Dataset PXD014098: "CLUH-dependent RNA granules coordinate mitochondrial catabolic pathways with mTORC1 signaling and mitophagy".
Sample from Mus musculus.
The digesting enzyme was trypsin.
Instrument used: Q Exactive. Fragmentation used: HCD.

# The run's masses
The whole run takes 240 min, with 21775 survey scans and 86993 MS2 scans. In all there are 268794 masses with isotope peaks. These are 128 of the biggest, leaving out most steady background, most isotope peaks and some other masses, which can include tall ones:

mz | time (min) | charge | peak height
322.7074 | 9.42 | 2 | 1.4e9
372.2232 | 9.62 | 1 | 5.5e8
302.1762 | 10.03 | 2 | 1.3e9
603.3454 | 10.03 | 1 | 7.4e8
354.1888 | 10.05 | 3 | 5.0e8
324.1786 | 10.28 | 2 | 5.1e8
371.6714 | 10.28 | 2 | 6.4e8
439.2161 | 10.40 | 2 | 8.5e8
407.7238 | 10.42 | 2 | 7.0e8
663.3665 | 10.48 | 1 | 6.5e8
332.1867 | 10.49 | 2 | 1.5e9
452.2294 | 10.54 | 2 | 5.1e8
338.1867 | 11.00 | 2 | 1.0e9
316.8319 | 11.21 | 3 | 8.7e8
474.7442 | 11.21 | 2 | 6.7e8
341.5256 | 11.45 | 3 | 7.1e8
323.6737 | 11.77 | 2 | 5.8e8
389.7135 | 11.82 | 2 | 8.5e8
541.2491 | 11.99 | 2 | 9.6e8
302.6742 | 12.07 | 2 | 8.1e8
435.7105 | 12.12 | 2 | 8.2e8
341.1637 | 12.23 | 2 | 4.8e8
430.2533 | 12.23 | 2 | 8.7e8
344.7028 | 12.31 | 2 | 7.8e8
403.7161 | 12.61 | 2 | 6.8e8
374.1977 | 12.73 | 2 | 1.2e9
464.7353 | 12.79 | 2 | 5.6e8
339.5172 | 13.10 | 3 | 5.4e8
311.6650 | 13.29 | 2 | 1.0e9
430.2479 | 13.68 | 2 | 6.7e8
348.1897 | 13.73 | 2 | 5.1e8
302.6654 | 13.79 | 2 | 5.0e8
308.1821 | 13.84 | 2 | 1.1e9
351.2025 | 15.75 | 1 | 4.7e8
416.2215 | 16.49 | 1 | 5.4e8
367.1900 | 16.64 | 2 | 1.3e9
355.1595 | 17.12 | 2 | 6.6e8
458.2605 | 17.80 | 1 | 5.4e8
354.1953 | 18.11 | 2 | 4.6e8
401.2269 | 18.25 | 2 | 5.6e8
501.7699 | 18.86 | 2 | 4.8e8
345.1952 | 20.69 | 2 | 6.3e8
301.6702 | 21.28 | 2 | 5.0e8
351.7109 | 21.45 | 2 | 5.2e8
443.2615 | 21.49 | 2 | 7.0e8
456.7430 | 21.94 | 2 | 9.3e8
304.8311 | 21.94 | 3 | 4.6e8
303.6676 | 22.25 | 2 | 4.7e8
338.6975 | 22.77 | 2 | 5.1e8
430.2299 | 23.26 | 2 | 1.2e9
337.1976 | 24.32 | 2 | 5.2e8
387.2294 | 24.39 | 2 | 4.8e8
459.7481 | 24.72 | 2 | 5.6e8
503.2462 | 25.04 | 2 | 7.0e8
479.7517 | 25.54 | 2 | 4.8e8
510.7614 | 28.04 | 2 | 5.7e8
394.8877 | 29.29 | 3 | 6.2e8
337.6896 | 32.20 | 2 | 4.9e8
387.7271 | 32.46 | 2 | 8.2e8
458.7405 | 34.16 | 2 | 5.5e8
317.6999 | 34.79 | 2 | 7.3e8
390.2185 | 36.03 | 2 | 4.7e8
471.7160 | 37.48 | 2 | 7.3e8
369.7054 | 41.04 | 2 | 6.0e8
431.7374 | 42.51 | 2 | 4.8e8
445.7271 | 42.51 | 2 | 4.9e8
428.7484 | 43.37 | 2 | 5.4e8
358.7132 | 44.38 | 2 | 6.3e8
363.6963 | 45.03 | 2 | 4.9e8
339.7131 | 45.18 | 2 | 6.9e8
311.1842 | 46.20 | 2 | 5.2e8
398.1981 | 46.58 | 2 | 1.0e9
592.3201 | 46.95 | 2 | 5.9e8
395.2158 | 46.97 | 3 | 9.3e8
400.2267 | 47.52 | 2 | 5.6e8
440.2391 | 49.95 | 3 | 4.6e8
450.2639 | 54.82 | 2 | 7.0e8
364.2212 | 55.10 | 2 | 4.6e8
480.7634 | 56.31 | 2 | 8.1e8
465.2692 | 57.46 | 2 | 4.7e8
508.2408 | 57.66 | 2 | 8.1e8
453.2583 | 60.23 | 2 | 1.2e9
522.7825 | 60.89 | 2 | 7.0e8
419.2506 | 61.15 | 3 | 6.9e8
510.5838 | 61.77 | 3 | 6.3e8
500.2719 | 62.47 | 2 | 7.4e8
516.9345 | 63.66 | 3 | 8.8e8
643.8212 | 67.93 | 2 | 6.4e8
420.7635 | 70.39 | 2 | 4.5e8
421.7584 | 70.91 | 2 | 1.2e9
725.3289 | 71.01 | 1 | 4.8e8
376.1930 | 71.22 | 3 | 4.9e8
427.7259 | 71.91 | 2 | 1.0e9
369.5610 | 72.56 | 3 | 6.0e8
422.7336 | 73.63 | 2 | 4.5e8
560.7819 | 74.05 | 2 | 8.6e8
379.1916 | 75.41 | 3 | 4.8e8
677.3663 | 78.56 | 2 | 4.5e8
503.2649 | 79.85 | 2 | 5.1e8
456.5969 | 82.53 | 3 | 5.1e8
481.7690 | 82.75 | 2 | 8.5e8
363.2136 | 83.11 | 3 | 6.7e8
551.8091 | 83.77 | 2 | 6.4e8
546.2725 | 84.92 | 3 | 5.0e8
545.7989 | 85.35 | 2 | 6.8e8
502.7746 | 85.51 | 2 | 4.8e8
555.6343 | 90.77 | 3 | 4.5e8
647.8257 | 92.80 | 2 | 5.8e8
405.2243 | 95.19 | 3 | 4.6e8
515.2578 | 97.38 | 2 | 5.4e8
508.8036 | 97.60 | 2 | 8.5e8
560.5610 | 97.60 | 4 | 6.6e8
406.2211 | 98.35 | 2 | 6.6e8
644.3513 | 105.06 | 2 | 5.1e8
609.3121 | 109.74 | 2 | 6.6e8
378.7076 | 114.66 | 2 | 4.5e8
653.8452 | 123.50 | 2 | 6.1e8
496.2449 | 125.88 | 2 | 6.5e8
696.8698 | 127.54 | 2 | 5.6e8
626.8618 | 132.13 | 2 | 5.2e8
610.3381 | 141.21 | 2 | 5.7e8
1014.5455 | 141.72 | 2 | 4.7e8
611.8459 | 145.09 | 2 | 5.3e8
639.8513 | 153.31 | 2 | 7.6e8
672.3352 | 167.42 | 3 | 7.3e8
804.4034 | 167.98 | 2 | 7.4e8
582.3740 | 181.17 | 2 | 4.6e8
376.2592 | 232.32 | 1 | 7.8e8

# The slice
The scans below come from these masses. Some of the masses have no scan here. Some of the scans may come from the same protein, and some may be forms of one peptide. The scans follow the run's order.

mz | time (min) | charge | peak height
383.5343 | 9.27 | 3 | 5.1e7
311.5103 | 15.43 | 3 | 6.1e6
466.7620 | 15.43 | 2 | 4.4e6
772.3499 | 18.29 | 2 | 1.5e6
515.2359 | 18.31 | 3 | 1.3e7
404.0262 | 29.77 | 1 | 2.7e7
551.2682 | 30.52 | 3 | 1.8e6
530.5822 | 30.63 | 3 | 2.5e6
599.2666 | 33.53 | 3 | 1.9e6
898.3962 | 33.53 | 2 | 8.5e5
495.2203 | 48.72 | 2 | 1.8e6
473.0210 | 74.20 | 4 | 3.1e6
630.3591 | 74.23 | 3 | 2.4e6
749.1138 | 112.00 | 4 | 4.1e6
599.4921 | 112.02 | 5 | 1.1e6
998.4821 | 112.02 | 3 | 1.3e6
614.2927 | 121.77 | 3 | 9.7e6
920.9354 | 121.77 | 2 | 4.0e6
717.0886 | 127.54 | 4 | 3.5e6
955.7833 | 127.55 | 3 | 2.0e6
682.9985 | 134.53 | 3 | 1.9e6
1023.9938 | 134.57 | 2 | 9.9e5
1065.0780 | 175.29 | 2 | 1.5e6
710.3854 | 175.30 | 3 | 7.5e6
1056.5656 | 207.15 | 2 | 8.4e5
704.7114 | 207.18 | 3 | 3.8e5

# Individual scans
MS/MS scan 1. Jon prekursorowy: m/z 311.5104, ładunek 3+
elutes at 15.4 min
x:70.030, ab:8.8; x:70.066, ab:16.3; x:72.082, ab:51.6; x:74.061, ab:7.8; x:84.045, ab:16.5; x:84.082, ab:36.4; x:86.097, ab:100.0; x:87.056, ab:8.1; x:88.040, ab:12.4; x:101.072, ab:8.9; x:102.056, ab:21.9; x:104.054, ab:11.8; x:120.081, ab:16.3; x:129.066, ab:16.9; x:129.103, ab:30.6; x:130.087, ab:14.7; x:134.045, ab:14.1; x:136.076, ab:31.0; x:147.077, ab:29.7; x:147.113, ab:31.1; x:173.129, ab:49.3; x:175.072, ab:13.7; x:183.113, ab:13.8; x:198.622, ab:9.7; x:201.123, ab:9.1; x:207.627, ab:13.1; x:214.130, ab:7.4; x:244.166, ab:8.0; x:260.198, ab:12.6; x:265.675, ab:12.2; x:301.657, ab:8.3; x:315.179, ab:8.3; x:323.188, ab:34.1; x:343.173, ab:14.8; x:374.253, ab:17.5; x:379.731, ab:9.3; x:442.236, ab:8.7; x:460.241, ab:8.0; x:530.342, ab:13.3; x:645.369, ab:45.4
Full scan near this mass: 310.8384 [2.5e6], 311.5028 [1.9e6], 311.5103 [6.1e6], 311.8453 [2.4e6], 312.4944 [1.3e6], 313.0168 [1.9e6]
Top hit: SSIN[Deamidated]GVARK
Confidence: 0.99
Protein: Methylcrotonoyl-CoA carboxylase subunit alpha, mitochondrial (Mccc1, Q99MR8)
Interpreted peaks: 72.082 = imm V; 74.061 = y1++; 84.082 = imm K-NH3; 86.097 = imm L/I; 129.103 = y1-H2O; 130.087 = y1-NH3; 147.077 = a2; 147.113 = y1; 173.129 = internal-SI-CO; 175.072 = b2; 183.113 = internal-SI-H2O; 201.123 = internal-SI; 265.675 = y5++; 323.188 = y6++; 374.253 = y3; 379.731 = y7++; 530.342 = y5; 645.369 = y6

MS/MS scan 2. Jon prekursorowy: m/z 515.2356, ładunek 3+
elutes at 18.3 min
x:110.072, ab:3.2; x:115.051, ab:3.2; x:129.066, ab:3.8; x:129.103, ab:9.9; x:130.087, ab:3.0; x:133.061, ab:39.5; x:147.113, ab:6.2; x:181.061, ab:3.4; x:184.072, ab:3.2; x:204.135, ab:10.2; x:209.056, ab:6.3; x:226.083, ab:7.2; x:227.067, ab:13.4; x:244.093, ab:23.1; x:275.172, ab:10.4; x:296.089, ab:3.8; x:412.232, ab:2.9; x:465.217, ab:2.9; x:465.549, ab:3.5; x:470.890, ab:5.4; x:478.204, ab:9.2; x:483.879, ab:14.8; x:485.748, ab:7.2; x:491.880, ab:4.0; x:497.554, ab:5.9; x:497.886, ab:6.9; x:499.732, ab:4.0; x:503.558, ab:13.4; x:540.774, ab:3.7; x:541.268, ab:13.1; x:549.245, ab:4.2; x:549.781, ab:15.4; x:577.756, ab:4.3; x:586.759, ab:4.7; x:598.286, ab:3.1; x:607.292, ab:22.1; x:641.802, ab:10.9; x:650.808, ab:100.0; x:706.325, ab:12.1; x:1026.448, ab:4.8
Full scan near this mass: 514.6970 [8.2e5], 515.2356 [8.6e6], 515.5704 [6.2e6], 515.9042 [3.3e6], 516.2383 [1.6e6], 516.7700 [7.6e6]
Top hit: DQSDQC[Carbamidomethyl]LREHAGK
Confidence: 0.99
Protein: Methylcrotonoyl-CoA carboxylase subunit alpha, mitochondrial (Mccc1, Q99MR8)
Interpreted peaks: 110.072 = imm H; 129.066 = internal-AG; 129.103 = y1-H2O; 130.087 = y1-NH3; 147.113 = y1; 204.135 = y2; 226.083 = b2-H2O; 227.067 = b2-NH3; 244.093 = b2; 275.172 = y3; 412.232 = y4; 485.748 = y8++; 540.774 = y9-H2O++; 549.781 = y9++; 598.286 = y10-H2O++; 607.292 = y10++; 641.802 = y11-H2O++; 650.808 = y11++; 706.325 = y12-NH3++

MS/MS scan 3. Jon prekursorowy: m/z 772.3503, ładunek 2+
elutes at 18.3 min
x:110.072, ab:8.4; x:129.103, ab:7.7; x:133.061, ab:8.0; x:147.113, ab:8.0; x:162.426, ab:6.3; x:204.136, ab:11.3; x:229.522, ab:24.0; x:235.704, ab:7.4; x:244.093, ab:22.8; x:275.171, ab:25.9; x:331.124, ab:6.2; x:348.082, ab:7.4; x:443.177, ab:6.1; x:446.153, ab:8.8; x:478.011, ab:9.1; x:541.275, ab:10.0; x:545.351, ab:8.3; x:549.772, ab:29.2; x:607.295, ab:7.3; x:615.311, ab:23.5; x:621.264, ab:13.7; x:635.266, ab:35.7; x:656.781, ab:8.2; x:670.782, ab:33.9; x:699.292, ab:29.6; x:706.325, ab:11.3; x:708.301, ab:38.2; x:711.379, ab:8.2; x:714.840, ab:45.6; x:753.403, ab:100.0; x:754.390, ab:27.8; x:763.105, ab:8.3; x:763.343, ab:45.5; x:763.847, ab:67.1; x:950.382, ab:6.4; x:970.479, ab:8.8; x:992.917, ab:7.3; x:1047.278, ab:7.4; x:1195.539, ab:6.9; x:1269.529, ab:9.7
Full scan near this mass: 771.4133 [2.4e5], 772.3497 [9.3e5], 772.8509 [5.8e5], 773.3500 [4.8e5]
The same neutral mass as scan 2, in a different charge state and at about the same time. Recurring here: scan 2's b2, y1, y2, y3, y9++ and y10++.
Top hit: DQSDQC[Carbamidomethyl]LREHAGK
Confidence: 0.99
Protein: Methylcrotonoyl-CoA carboxylase subunit alpha, mitochondrial (Mccc1, Q99MR8)
Interpreted peaks: 110.072 = imm H; 129.103 = y1-H2O; 147.113 = y1; 204.136 = y2; 244.093 = b2; 275.171 = y3; 331.124 = b3; 446.153 = b4; 541.275 = y5; 549.772 = y9++; 607.295 = y10++; 635.266 = b10++; 670.782 = b11++; 699.292 = b12++; 706.325 = y12-NH3++; 714.840 = y12++; 763.343 = precursor-H2O++; 763.847 = precursor-NH3++; 970.479 = y8; 1269.529 = b10

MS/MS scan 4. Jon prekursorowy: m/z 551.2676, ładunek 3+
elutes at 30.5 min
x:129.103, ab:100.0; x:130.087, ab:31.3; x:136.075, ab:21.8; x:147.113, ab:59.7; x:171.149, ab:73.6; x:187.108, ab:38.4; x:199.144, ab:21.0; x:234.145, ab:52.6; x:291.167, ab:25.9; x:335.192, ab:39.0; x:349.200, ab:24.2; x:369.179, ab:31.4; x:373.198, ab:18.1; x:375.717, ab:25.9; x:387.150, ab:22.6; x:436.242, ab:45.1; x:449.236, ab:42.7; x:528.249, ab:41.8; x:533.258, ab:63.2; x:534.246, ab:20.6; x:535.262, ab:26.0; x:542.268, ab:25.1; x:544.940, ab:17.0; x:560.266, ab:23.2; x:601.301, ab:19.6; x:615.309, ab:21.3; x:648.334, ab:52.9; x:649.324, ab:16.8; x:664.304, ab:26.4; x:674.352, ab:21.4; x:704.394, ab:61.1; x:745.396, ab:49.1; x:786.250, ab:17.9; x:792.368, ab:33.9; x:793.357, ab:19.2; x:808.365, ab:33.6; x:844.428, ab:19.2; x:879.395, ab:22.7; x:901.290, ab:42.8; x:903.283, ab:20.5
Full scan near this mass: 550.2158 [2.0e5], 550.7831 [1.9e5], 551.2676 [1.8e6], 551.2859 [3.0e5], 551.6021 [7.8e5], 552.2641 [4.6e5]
Top hit: EKRDLMAC[Carbamidomethyl]AQTGSGK
Confidence: 0.90
Protein: ATP-dependent RNA helicase DDX3X (Ddx3x, Q62167) (or a close relative)
Interpreted peaks: 129.103 = y1-H2O; 130.087 = y1-NH3; 147.113 = y1; 187.108 = y2-NH3; 291.167 = y3; 449.236 = y5; 560.266 = y6-NH3; 648.334 = y7; 808.365 = y8; 844.428 = b7; 879.395 = y9

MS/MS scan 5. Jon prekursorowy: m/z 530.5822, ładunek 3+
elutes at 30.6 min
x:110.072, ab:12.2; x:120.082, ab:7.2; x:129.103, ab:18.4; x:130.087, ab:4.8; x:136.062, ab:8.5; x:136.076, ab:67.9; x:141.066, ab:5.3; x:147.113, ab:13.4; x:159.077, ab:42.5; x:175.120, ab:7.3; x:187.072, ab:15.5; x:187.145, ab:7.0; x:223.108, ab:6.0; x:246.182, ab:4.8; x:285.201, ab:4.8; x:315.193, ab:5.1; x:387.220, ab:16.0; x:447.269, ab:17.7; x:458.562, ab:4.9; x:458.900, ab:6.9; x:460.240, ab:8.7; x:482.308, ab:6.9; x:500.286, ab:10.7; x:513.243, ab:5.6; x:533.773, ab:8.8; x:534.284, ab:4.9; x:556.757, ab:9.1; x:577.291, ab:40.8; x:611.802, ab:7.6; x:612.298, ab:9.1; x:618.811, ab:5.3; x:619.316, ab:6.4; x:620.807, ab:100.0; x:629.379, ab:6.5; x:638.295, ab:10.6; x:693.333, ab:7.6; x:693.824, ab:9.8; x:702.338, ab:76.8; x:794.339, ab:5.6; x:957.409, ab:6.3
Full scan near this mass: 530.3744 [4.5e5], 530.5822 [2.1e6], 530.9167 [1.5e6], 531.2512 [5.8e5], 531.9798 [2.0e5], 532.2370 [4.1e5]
Top hit: DAYSSFGSRGDSRGK
Confidence: 0.99
Protein: ATP-dependent RNA helicase DDX3X (Ddx3x, Q62167)
Interpreted peaks: 120.082 = imm F; 129.103 = y1-H2O; 130.087 = y1-NH3; 136.076 = imm Y; 147.113 = y1; 159.077 = a2; 187.072 = b2; 447.269 = y4; 460.240 = y9++; 533.773 = y10++; 577.291 = y11++; 611.802 = y12-H2O++; 612.298 = y12-NH3++; 619.316 = y6; 620.807 = y12++; 693.333 = y13-H2O++; 693.824 = y13-NH3++; 702.338 = y13++

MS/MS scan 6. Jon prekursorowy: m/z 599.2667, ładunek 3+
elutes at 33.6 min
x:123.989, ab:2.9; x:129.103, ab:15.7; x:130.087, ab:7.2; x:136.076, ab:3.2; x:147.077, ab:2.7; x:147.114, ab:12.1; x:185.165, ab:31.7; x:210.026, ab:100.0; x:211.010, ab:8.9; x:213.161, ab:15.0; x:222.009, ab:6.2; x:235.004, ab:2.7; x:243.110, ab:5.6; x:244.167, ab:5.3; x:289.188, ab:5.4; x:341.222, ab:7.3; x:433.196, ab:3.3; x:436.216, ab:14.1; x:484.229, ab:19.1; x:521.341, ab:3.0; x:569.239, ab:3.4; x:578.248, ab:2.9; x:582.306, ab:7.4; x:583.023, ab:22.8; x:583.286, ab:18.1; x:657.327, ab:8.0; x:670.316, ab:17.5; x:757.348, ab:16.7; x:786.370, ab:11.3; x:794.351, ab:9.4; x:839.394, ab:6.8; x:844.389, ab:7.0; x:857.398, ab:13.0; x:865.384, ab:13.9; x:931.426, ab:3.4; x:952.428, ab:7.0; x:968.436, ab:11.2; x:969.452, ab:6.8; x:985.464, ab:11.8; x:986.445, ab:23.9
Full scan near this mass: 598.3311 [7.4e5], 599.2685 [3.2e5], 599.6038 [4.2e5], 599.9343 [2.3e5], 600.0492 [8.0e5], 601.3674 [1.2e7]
Top hit: DYRQSSGASSSSFSSSR
Confidence: 0.90
Protein: ATP-dependent RNA helicase DDX3X (Ddx3x, Q62167)
Interpreted peaks: 136.076 = imm Y; 433.196 = b8++; 436.216 = y4; 583.286 = y5; 670.316 = y6; 757.348 = y7; 794.351 = b7; 844.389 = y8; 865.384 = b8; 931.426 = y9; 952.428 = b9

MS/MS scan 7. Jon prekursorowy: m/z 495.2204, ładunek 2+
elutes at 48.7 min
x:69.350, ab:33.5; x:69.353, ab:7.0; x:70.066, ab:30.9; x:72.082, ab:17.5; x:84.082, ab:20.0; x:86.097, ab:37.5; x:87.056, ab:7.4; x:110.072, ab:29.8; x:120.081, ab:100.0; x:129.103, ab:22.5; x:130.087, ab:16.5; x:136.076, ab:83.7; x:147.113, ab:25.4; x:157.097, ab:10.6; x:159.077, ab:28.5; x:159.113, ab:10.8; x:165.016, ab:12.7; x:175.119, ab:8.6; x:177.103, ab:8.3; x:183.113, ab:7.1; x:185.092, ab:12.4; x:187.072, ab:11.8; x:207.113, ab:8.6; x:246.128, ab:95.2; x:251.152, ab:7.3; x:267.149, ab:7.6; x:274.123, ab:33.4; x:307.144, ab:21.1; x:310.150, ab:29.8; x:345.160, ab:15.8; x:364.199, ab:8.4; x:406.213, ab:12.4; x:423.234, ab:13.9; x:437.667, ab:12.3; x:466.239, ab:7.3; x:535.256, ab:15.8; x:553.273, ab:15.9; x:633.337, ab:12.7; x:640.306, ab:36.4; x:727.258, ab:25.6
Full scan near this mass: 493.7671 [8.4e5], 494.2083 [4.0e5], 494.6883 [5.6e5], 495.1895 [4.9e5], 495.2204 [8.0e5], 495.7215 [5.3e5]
Top hit: DAYSSFGSR
Confidence: 0.99
Protein: ATP-dependent RNA helicase DDX3X (Ddx3x, Q62167) (or a close relative)
Interpreted peaks: 120.081 = imm F; 136.076 = imm Y; 159.077 = a2; 175.119 = y1; 187.072 = b2; 466.239 = y4; 553.273 = y5; 640.306 = y6

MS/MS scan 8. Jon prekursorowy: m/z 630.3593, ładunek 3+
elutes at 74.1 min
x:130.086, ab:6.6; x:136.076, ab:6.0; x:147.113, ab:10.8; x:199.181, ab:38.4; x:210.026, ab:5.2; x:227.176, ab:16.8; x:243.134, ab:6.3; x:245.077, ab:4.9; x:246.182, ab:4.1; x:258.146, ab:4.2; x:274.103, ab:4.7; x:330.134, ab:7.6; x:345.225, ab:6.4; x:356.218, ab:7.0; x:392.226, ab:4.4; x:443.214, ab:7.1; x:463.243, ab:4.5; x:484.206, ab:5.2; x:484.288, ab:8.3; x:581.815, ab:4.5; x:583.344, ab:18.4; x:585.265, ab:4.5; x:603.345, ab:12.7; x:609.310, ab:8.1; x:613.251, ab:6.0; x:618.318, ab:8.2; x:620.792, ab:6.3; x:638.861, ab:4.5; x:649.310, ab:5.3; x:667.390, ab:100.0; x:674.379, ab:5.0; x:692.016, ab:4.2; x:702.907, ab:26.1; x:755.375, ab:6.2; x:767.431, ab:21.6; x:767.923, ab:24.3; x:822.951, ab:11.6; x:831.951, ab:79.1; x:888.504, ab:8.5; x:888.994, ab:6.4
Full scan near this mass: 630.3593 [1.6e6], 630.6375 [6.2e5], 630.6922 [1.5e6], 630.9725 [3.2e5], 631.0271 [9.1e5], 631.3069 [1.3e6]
Top hit: IIEEAPAPGINPEVRRK
Confidence: 0.90
Protein: Methylcrotonoyl-CoA carboxylase subunit alpha, mitochondrial (Mccc1, Q99MR8)
Interpreted peaks: 130.086 = y1-NH3; 147.113 = y1; 199.181 = a2; 227.176 = b2; 243.134 = internal-IE; 356.218 = b3; 443.214 = internal-IEEA; 583.344 = y10++; 667.390 = y12++; 702.907 = y13++; 767.431 = y14++; 822.951 = y15-H2O++; 831.951 = y15++

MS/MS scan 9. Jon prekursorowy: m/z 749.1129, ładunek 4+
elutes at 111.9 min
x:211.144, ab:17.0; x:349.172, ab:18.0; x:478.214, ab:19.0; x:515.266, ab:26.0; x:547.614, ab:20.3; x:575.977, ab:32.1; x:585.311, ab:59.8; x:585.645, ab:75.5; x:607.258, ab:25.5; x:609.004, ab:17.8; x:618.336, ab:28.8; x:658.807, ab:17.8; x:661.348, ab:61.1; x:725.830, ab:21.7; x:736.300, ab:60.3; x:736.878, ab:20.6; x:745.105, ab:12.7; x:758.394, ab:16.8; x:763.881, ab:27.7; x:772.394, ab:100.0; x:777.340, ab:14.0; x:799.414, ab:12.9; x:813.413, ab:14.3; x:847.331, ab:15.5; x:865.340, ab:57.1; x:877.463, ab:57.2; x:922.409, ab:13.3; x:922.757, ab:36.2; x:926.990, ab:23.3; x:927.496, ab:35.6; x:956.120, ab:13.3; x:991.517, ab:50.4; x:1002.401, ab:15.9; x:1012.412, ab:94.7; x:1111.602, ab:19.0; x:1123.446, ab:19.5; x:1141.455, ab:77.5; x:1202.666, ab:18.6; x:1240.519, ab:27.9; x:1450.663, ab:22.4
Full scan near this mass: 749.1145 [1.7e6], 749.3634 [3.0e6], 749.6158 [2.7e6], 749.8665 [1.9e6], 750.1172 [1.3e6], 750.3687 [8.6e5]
Top hit: KVFFSEGAQANRHAPLVEFEEEESDK
Confidence: 0.90
Protein: Methylcrotonoyl-CoA carboxylase subunit alpha, mitochondrial (Mccc1, Q99MR8)
Interpreted peaks: 211.144 = b2-NH3; 349.172 = y3; 478.214 = y4; 515.266 = b14+++; 547.614 = b15+++; 585.311 = b16+++; 585.645 = b16+++ isotope; 607.258 = y5; 618.336 = b17+++; 661.348 = b18+++; 725.830 = y12++; 736.300 = y6; 736.878 = b13++; 763.881 = b14-NH3++; 772.394 = b14++; 847.331 = y7-H2O; 865.340 = y7; 877.463 = b16++; 922.757 = y24+++; 926.990 = b17++; 927.496 = b17++ isotope; 991.517 = b18++; 1012.412 = y8; 1123.446 = y9-H2O; 1141.455 = y9; 1240.519 = y10; 1450.663 = y12

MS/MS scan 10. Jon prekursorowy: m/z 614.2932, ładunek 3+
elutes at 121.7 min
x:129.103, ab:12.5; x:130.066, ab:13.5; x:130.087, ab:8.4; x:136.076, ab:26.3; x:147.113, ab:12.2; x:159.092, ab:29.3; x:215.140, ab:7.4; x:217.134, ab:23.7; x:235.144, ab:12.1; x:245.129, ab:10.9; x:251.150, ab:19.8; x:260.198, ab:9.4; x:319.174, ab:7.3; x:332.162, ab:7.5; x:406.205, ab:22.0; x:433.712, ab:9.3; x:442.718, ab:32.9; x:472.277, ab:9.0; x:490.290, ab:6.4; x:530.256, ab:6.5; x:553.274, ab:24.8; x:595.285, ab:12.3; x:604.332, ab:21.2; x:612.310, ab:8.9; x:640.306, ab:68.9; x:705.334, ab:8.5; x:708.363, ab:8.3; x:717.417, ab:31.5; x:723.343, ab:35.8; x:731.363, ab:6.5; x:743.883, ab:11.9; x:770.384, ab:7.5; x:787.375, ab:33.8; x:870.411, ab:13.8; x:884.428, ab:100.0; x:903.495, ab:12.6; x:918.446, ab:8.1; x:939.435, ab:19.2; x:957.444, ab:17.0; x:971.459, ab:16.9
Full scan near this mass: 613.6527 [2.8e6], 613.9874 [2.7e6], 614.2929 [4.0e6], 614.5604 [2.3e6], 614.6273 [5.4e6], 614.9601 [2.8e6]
Top hit: LHTQDQFSPFSFSSGR
Confidence: 0.99
Protein: Methylcrotonoyl-CoA carboxylase subunit alpha, mitochondrial (Mccc1, Q99MR8)
Interpreted peaks: 217.134 = internal-PF-CO; 245.129 = internal-PF; 251.150 = b2; 319.174 = y3; 332.162 = internal-FSP; 406.205 = y4; 433.712 = y8-H2O++; 442.718 = y8++; 553.274 = y5; 595.285 = b5; 640.306 = y6; 705.334 = b6-H2O; 723.343 = b6; 787.375 = y7; 870.411 = b7; 884.428 = y8; 939.435 = b8-H2O; 957.444 = b8; 971.459 = y9

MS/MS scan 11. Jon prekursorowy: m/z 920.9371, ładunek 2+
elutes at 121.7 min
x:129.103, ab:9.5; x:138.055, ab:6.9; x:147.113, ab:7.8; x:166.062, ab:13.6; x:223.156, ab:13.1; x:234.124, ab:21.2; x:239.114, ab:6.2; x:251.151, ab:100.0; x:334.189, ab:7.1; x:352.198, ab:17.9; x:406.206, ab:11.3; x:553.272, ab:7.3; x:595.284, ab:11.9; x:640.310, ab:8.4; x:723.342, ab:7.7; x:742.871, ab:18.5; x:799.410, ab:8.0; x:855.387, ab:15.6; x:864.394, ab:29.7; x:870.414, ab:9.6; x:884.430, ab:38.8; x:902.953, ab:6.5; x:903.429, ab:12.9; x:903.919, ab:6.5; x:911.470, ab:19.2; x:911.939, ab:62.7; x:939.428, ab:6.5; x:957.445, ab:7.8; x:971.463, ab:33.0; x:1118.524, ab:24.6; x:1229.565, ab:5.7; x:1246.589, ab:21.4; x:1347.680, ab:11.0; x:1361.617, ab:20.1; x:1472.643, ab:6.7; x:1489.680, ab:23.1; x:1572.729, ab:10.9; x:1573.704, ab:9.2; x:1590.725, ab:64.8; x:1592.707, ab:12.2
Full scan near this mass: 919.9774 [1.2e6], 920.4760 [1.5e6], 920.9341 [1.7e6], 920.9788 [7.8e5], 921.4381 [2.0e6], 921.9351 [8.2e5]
The same neutral mass as scan 10, at another charge and at about the same time. Recurring here: that scan's b6, b7, b8, y4, y5, y6, y8 and y9.
Top hit: LHTQDQFSPFSFSSGR
Confidence: 0.99
Protein: Methylcrotonoyl-CoA carboxylase subunit alpha, mitochondrial (Mccc1, Q99MR8)
Interpreted peaks: 223.156 = a2; 239.114 = internal-HT; 251.151 = b2; 334.189 = b3-H2O; 352.198 = b3; 406.206 = y4; 553.272 = y5; 595.284 = b5; 640.310 = y6; 723.342 = b6; 855.387 = y15-H2O++; 864.394 = y15++; 870.414 = b7; 884.430 = y8; 911.939 = precursor-H2O++; 939.428 = b8-H2O; 957.445 = b8; 971.463 = y9; 1118.524 = y10; 1229.565 = y11-NH3; 1246.589 = y11; 1361.617 = y12; 1472.643 = y13-NH3; 1489.680 = y13; 1572.729 = y14-H2O; 1573.704 = y14-NH3; 1590.725 = y14; 1592.707 = b14-NH3

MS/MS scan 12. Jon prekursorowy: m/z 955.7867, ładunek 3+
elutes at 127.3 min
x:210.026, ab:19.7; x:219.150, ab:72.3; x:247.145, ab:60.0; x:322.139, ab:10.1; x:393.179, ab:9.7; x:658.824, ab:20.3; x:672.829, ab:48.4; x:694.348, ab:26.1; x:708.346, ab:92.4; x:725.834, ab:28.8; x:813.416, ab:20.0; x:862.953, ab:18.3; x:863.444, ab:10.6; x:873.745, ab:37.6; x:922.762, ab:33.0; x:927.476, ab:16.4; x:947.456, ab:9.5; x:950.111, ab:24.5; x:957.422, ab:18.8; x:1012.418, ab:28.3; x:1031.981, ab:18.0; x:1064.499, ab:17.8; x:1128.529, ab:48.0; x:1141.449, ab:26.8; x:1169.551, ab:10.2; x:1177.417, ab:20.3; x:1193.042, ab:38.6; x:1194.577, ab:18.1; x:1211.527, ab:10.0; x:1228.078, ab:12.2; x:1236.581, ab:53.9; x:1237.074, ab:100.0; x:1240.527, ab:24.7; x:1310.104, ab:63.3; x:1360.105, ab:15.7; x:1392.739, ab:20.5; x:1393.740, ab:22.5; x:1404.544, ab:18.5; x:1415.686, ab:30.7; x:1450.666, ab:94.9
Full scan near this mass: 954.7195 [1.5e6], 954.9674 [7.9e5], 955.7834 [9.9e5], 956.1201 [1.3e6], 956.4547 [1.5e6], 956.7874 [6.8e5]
Compared with scan 9, this peptide measures about 128.08 Da lighter. Shared peaks include scan 9's y8, y9, y10, y12, y12++ and y24+++. Shifted by that mass, divided by the ion's charge: scan 9's b13++ to 672.829 (b12++ here), b14++ to 708.346 (b13++ here), b16++ to 813.416 (b15++ here), b17++ to 862.953 (b16++ here), b18++ to 927.476 (b17++ here).
Top hit: VFFSEGAQANRHAPLVEFEEEESDK
Confidence: 0.99
Protein: Methylcrotonoyl-CoA carboxylase subunit alpha, mitochondrial (Mccc1, Q99MR8)
Interpreted peaks: 219.150 = a2; 247.145 = b2; 672.829 = b12++; 708.346 = b13++; 725.834 = y12++; 813.416 = b15++; 862.953 = b16++; 873.745 = y23+++; 922.762 = y24+++; 927.476 = b17++; 950.111 = precursor-NH3+++; 1012.418 = y8; 1064.499 = y18++; 1128.529 = y20++; 1141.449 = y9; 1193.042 = y21++; 1194.577 = b21++; 1228.078 = y22-NH3++; 1236.581 = y22++; 1237.074 = y22++ isotope; 1240.527 = y10; 1310.104 = y23++; 1360.105 = b24++; 1415.686 = b13; 1450.666 = y12

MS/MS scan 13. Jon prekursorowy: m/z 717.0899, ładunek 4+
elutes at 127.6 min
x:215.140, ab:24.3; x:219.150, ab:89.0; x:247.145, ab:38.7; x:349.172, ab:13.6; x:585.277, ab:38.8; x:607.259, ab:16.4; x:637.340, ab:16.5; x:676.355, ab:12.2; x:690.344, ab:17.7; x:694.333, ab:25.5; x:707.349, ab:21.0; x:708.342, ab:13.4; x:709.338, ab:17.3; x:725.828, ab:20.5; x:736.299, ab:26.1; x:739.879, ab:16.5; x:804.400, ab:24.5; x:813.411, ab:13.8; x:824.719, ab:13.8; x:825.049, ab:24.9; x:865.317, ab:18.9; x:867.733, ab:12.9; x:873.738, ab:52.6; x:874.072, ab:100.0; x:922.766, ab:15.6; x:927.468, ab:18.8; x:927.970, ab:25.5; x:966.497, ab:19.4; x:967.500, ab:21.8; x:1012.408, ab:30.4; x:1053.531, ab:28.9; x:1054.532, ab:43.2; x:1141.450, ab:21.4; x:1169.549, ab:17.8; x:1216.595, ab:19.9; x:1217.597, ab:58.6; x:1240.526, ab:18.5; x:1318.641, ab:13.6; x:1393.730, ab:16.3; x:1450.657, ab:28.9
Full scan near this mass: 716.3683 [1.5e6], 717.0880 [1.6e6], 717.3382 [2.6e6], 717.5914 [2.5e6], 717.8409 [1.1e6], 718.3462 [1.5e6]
Same neutral mass as scan 12, at another charge and at about the same time. Recurring here: scan 12's b17++, y8, y9, y10, y12, y12++, y23+++ and y24+++.
Top hit: VFFSEGAQANRHAPLVEFEEEESDK
Confidence: 0.90
Protein: Methylcrotonoyl-CoA carboxylase subunit alpha, mitochondrial (Mccc1, Q99MR8)
Interpreted peaks: 219.150 = a2; 247.145 = b2; 349.172 = y3; 607.259 = y5; 708.342 = b13++; 725.828 = y12++; 736.299 = y6; 804.400 = b15-H2O++; 813.411 = b15++; 824.719 = y22+++; 825.049 = y22+++ isotope; 873.738 = y23+++; 874.072 = y23+++ isotope; 922.766 = y24+++; 927.468 = b17++; 927.970 = b17++ isotope; 1012.408 = y8; 1141.450 = y9; 1240.526 = y10; 1450.657 = y12

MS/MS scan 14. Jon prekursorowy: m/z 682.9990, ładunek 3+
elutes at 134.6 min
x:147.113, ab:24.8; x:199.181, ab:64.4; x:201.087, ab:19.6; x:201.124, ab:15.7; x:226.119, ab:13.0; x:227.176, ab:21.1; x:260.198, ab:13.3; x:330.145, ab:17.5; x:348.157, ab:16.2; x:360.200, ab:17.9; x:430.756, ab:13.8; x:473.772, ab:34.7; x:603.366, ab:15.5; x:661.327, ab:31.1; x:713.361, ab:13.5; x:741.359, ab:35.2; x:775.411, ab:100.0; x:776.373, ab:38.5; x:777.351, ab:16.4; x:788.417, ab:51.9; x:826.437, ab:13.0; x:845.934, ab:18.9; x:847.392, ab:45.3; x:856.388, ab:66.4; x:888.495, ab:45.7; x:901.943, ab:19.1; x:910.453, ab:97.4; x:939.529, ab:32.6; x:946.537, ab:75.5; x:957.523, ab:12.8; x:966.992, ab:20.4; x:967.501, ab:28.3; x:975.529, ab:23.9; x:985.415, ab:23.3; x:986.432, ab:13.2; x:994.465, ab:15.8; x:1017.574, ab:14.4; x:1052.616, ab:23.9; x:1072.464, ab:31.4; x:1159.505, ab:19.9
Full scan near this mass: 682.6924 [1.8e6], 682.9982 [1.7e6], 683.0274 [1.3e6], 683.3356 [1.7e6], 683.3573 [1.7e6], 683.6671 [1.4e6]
Top hit: SFRVLGDLSSEDGC[Carbamidomethyl]TYLK
Confidence: 0.99
Protein: Methylcrotonoyl-CoA carboxylase subunit alpha, mitochondrial (Mccc1, Q99MR8)
Interpreted peaks: 147.113 = y1; 260.198 = y2; 603.366 = b5; 741.359 = y6; 775.411 = b7; 856.388 = y7; 888.495 = b8; 957.523 = b9-H2O; 975.529 = b9; 1072.464 = y9; 1159.505 = y10

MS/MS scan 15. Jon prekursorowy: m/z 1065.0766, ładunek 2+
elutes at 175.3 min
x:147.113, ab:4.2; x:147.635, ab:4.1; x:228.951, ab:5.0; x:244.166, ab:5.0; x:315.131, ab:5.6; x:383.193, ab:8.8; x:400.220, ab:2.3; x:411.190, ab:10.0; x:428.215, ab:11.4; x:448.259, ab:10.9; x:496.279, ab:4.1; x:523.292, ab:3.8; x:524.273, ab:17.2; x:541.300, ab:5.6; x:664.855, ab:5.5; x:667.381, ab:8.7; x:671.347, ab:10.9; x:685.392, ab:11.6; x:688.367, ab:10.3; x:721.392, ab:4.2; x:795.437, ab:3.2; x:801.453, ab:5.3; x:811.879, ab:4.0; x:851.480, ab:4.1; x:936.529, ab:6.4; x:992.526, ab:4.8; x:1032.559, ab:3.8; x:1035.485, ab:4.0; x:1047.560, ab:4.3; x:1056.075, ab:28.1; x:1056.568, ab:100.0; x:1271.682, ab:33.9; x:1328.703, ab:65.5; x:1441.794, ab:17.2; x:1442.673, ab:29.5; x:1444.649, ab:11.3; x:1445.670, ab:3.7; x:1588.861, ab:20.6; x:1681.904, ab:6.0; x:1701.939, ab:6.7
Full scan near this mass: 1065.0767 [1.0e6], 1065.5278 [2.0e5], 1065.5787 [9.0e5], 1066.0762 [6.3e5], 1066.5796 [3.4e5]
Top hit: QEGIIFIGPPSSAIRDMGIK
Confidence: 0.90
Protein: Methylcrotonoyl-CoA carboxylase subunit alpha, mitochondrial (Mccc1, Q99MR8)
Interpreted peaks: 147.113 = y1; 315.131 = b3; 400.220 = a4; 411.190 = b4-NH3; 428.215 = b4; 448.259 = y4; 523.292 = b5-H2O; 524.273 = b5-NH3; 541.300 = b5; 664.855 = y13++; 671.347 = b6-NH3; 688.367 = b6; 721.392 = y14++; 801.453 = b7; 851.480 = y16++; 936.529 = y18++; 992.526 = y19-NH3++; 1056.075 = precursor-H2O++; 1056.568 = precursor-NH3++; 1271.682 = y12; 1328.703 = y13; 1441.794 = y14; 1588.861 = y15; 1681.904 = b16; 1701.939 = y16

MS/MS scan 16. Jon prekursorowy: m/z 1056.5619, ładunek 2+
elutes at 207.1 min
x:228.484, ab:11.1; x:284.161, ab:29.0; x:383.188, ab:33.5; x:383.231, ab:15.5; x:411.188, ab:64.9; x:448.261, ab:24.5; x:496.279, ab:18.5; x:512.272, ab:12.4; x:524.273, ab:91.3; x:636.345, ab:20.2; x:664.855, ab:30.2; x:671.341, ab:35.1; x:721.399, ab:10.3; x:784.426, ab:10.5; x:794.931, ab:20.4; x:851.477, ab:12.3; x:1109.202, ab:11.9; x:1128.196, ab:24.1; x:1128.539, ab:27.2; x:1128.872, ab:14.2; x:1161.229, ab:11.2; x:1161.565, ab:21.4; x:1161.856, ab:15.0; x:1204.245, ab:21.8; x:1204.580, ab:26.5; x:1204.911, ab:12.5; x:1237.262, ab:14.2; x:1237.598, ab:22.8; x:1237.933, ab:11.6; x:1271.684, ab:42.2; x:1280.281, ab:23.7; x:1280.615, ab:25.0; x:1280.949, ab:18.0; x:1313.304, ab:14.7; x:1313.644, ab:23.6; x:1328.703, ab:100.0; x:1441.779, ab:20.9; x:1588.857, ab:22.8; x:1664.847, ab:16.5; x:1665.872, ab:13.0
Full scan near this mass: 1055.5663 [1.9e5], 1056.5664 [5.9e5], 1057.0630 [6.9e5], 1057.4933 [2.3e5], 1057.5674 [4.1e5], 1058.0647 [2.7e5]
Relative to scan 15, this peptide measures about 17.03 Da lighter. Recurring here: scan 15's y4, y12, y13, y13++, y14, y14++, y15 and y16++. Moved by the same mass: that scan's b4 to 411.188, b5 to 524.273, b6 to 671.341, b7 to 784.426.
Top hit: [Gln->pyro-Glu]-QEGIIFIGPPSSAIRDMGIK
Confidence: 0.90
Protein: Methylcrotonoyl-CoA carboxylase subunit alpha, mitochondrial (Mccc1, Q99MR8)
Interpreted peaks: 411.188 = b4; 448.261 = y4; 496.279 = a5; 524.273 = b5; 636.345 = y12++; 664.855 = y13++; 671.341 = b6; 721.399 = y14++; 784.426 = b7; 794.931 = y15++; 851.477 = y16++; 1271.684 = y12; 1328.703 = y13; 1441.779 = y14; 1588.857 = y15

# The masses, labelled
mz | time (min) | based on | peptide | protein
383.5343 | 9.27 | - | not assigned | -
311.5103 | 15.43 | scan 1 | SSIN[Deamidated]GVARK | Mccc1
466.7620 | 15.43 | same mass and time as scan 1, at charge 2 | SSIN[Deamidated]GVARK | Mccc1
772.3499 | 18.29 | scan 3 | DQSDQC[Carbamidomethyl]LREHAGK | Mccc1
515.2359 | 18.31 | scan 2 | DQSDQC[Carbamidomethyl]LREHAGK | Mccc1
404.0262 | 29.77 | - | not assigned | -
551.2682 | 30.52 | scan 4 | EKRDLMAC[Carbamidomethyl]AQTGSGK | Ddx3x (or a close relative)
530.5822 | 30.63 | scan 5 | DAYSSFGSRGDSRGK | Ddx3x
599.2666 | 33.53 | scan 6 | DYRQSSGASSSSFSSSR | Ddx3x
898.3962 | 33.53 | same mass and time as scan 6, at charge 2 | DYRQSSGASSSSFSSSR | Ddx3x
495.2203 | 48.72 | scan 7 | DAYSSFGSR | Ddx3x (or a close relative)
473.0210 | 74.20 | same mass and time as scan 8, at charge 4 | IIEEAPAPGINPEVRRK | Mccc1
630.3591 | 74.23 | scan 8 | IIEEAPAPGINPEVRRK | Mccc1
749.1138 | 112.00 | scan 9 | KVFFSEGAQANRHAPLVEFEEEESDK | Mccc1
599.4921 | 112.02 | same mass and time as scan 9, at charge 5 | KVFFSEGAQANRHAPLVEFEEEESDK | Mccc1
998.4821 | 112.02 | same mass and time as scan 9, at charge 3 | KVFFSEGAQANRHAPLVEFEEEESDK | Mccc1
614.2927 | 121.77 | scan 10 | LHTQDQFSPFSFSSGR | Mccc1
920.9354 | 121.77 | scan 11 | LHTQDQFSPFSFSSGR | Mccc1
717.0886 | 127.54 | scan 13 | VFFSEGAQANRHAPLVEFEEEESDK | Mccc1
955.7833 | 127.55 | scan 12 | VFFSEGAQANRHAPLVEFEEEESDK | Mccc1
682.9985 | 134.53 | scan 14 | SFRVLGDLSSEDGC[Carbamidomethyl]TYLK | Mccc1
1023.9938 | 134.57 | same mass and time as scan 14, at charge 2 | SFRVLGDLSSEDGC[Carbamidomethyl]TYLK | Mccc1
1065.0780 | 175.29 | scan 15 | QEGIIFIGPPSSAIRDMGIK | Mccc1
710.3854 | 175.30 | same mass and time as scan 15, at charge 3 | QEGIIFIGPPSSAIRDMGIK | Mccc1
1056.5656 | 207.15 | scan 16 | [Gln->pyro-Glu]-QEGIIFIGPPSSAIRDMGIK | Mccc1
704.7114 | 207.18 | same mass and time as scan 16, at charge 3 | [Gln->pyro-Glu]-QEGIIFIGPPSSAIRDMGIK | Mccc1

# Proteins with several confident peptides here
- Scans 1, 2, 3, 8, 9, 10, 11, 12, 13, 14, 15 and 16: 8 peptides of Methylcrotonoyl-CoA carboxylase subunit alpha, mitochondrial (Mccc1, Q99MR8). These scans cover residues 140-159, 181-193, 281-297, 524-539, 578-604 and 692-717 of its 717 residues.
- Scans 4, 5, 6 and 7: 4 peptides of ATP-dependent RNA helicase DDX3X (Ddx3x, Q62167). These scans cover residues 67-81, 216-230 and 601-617 of its 662 residues. 2 of the peptides could also come from a close relative.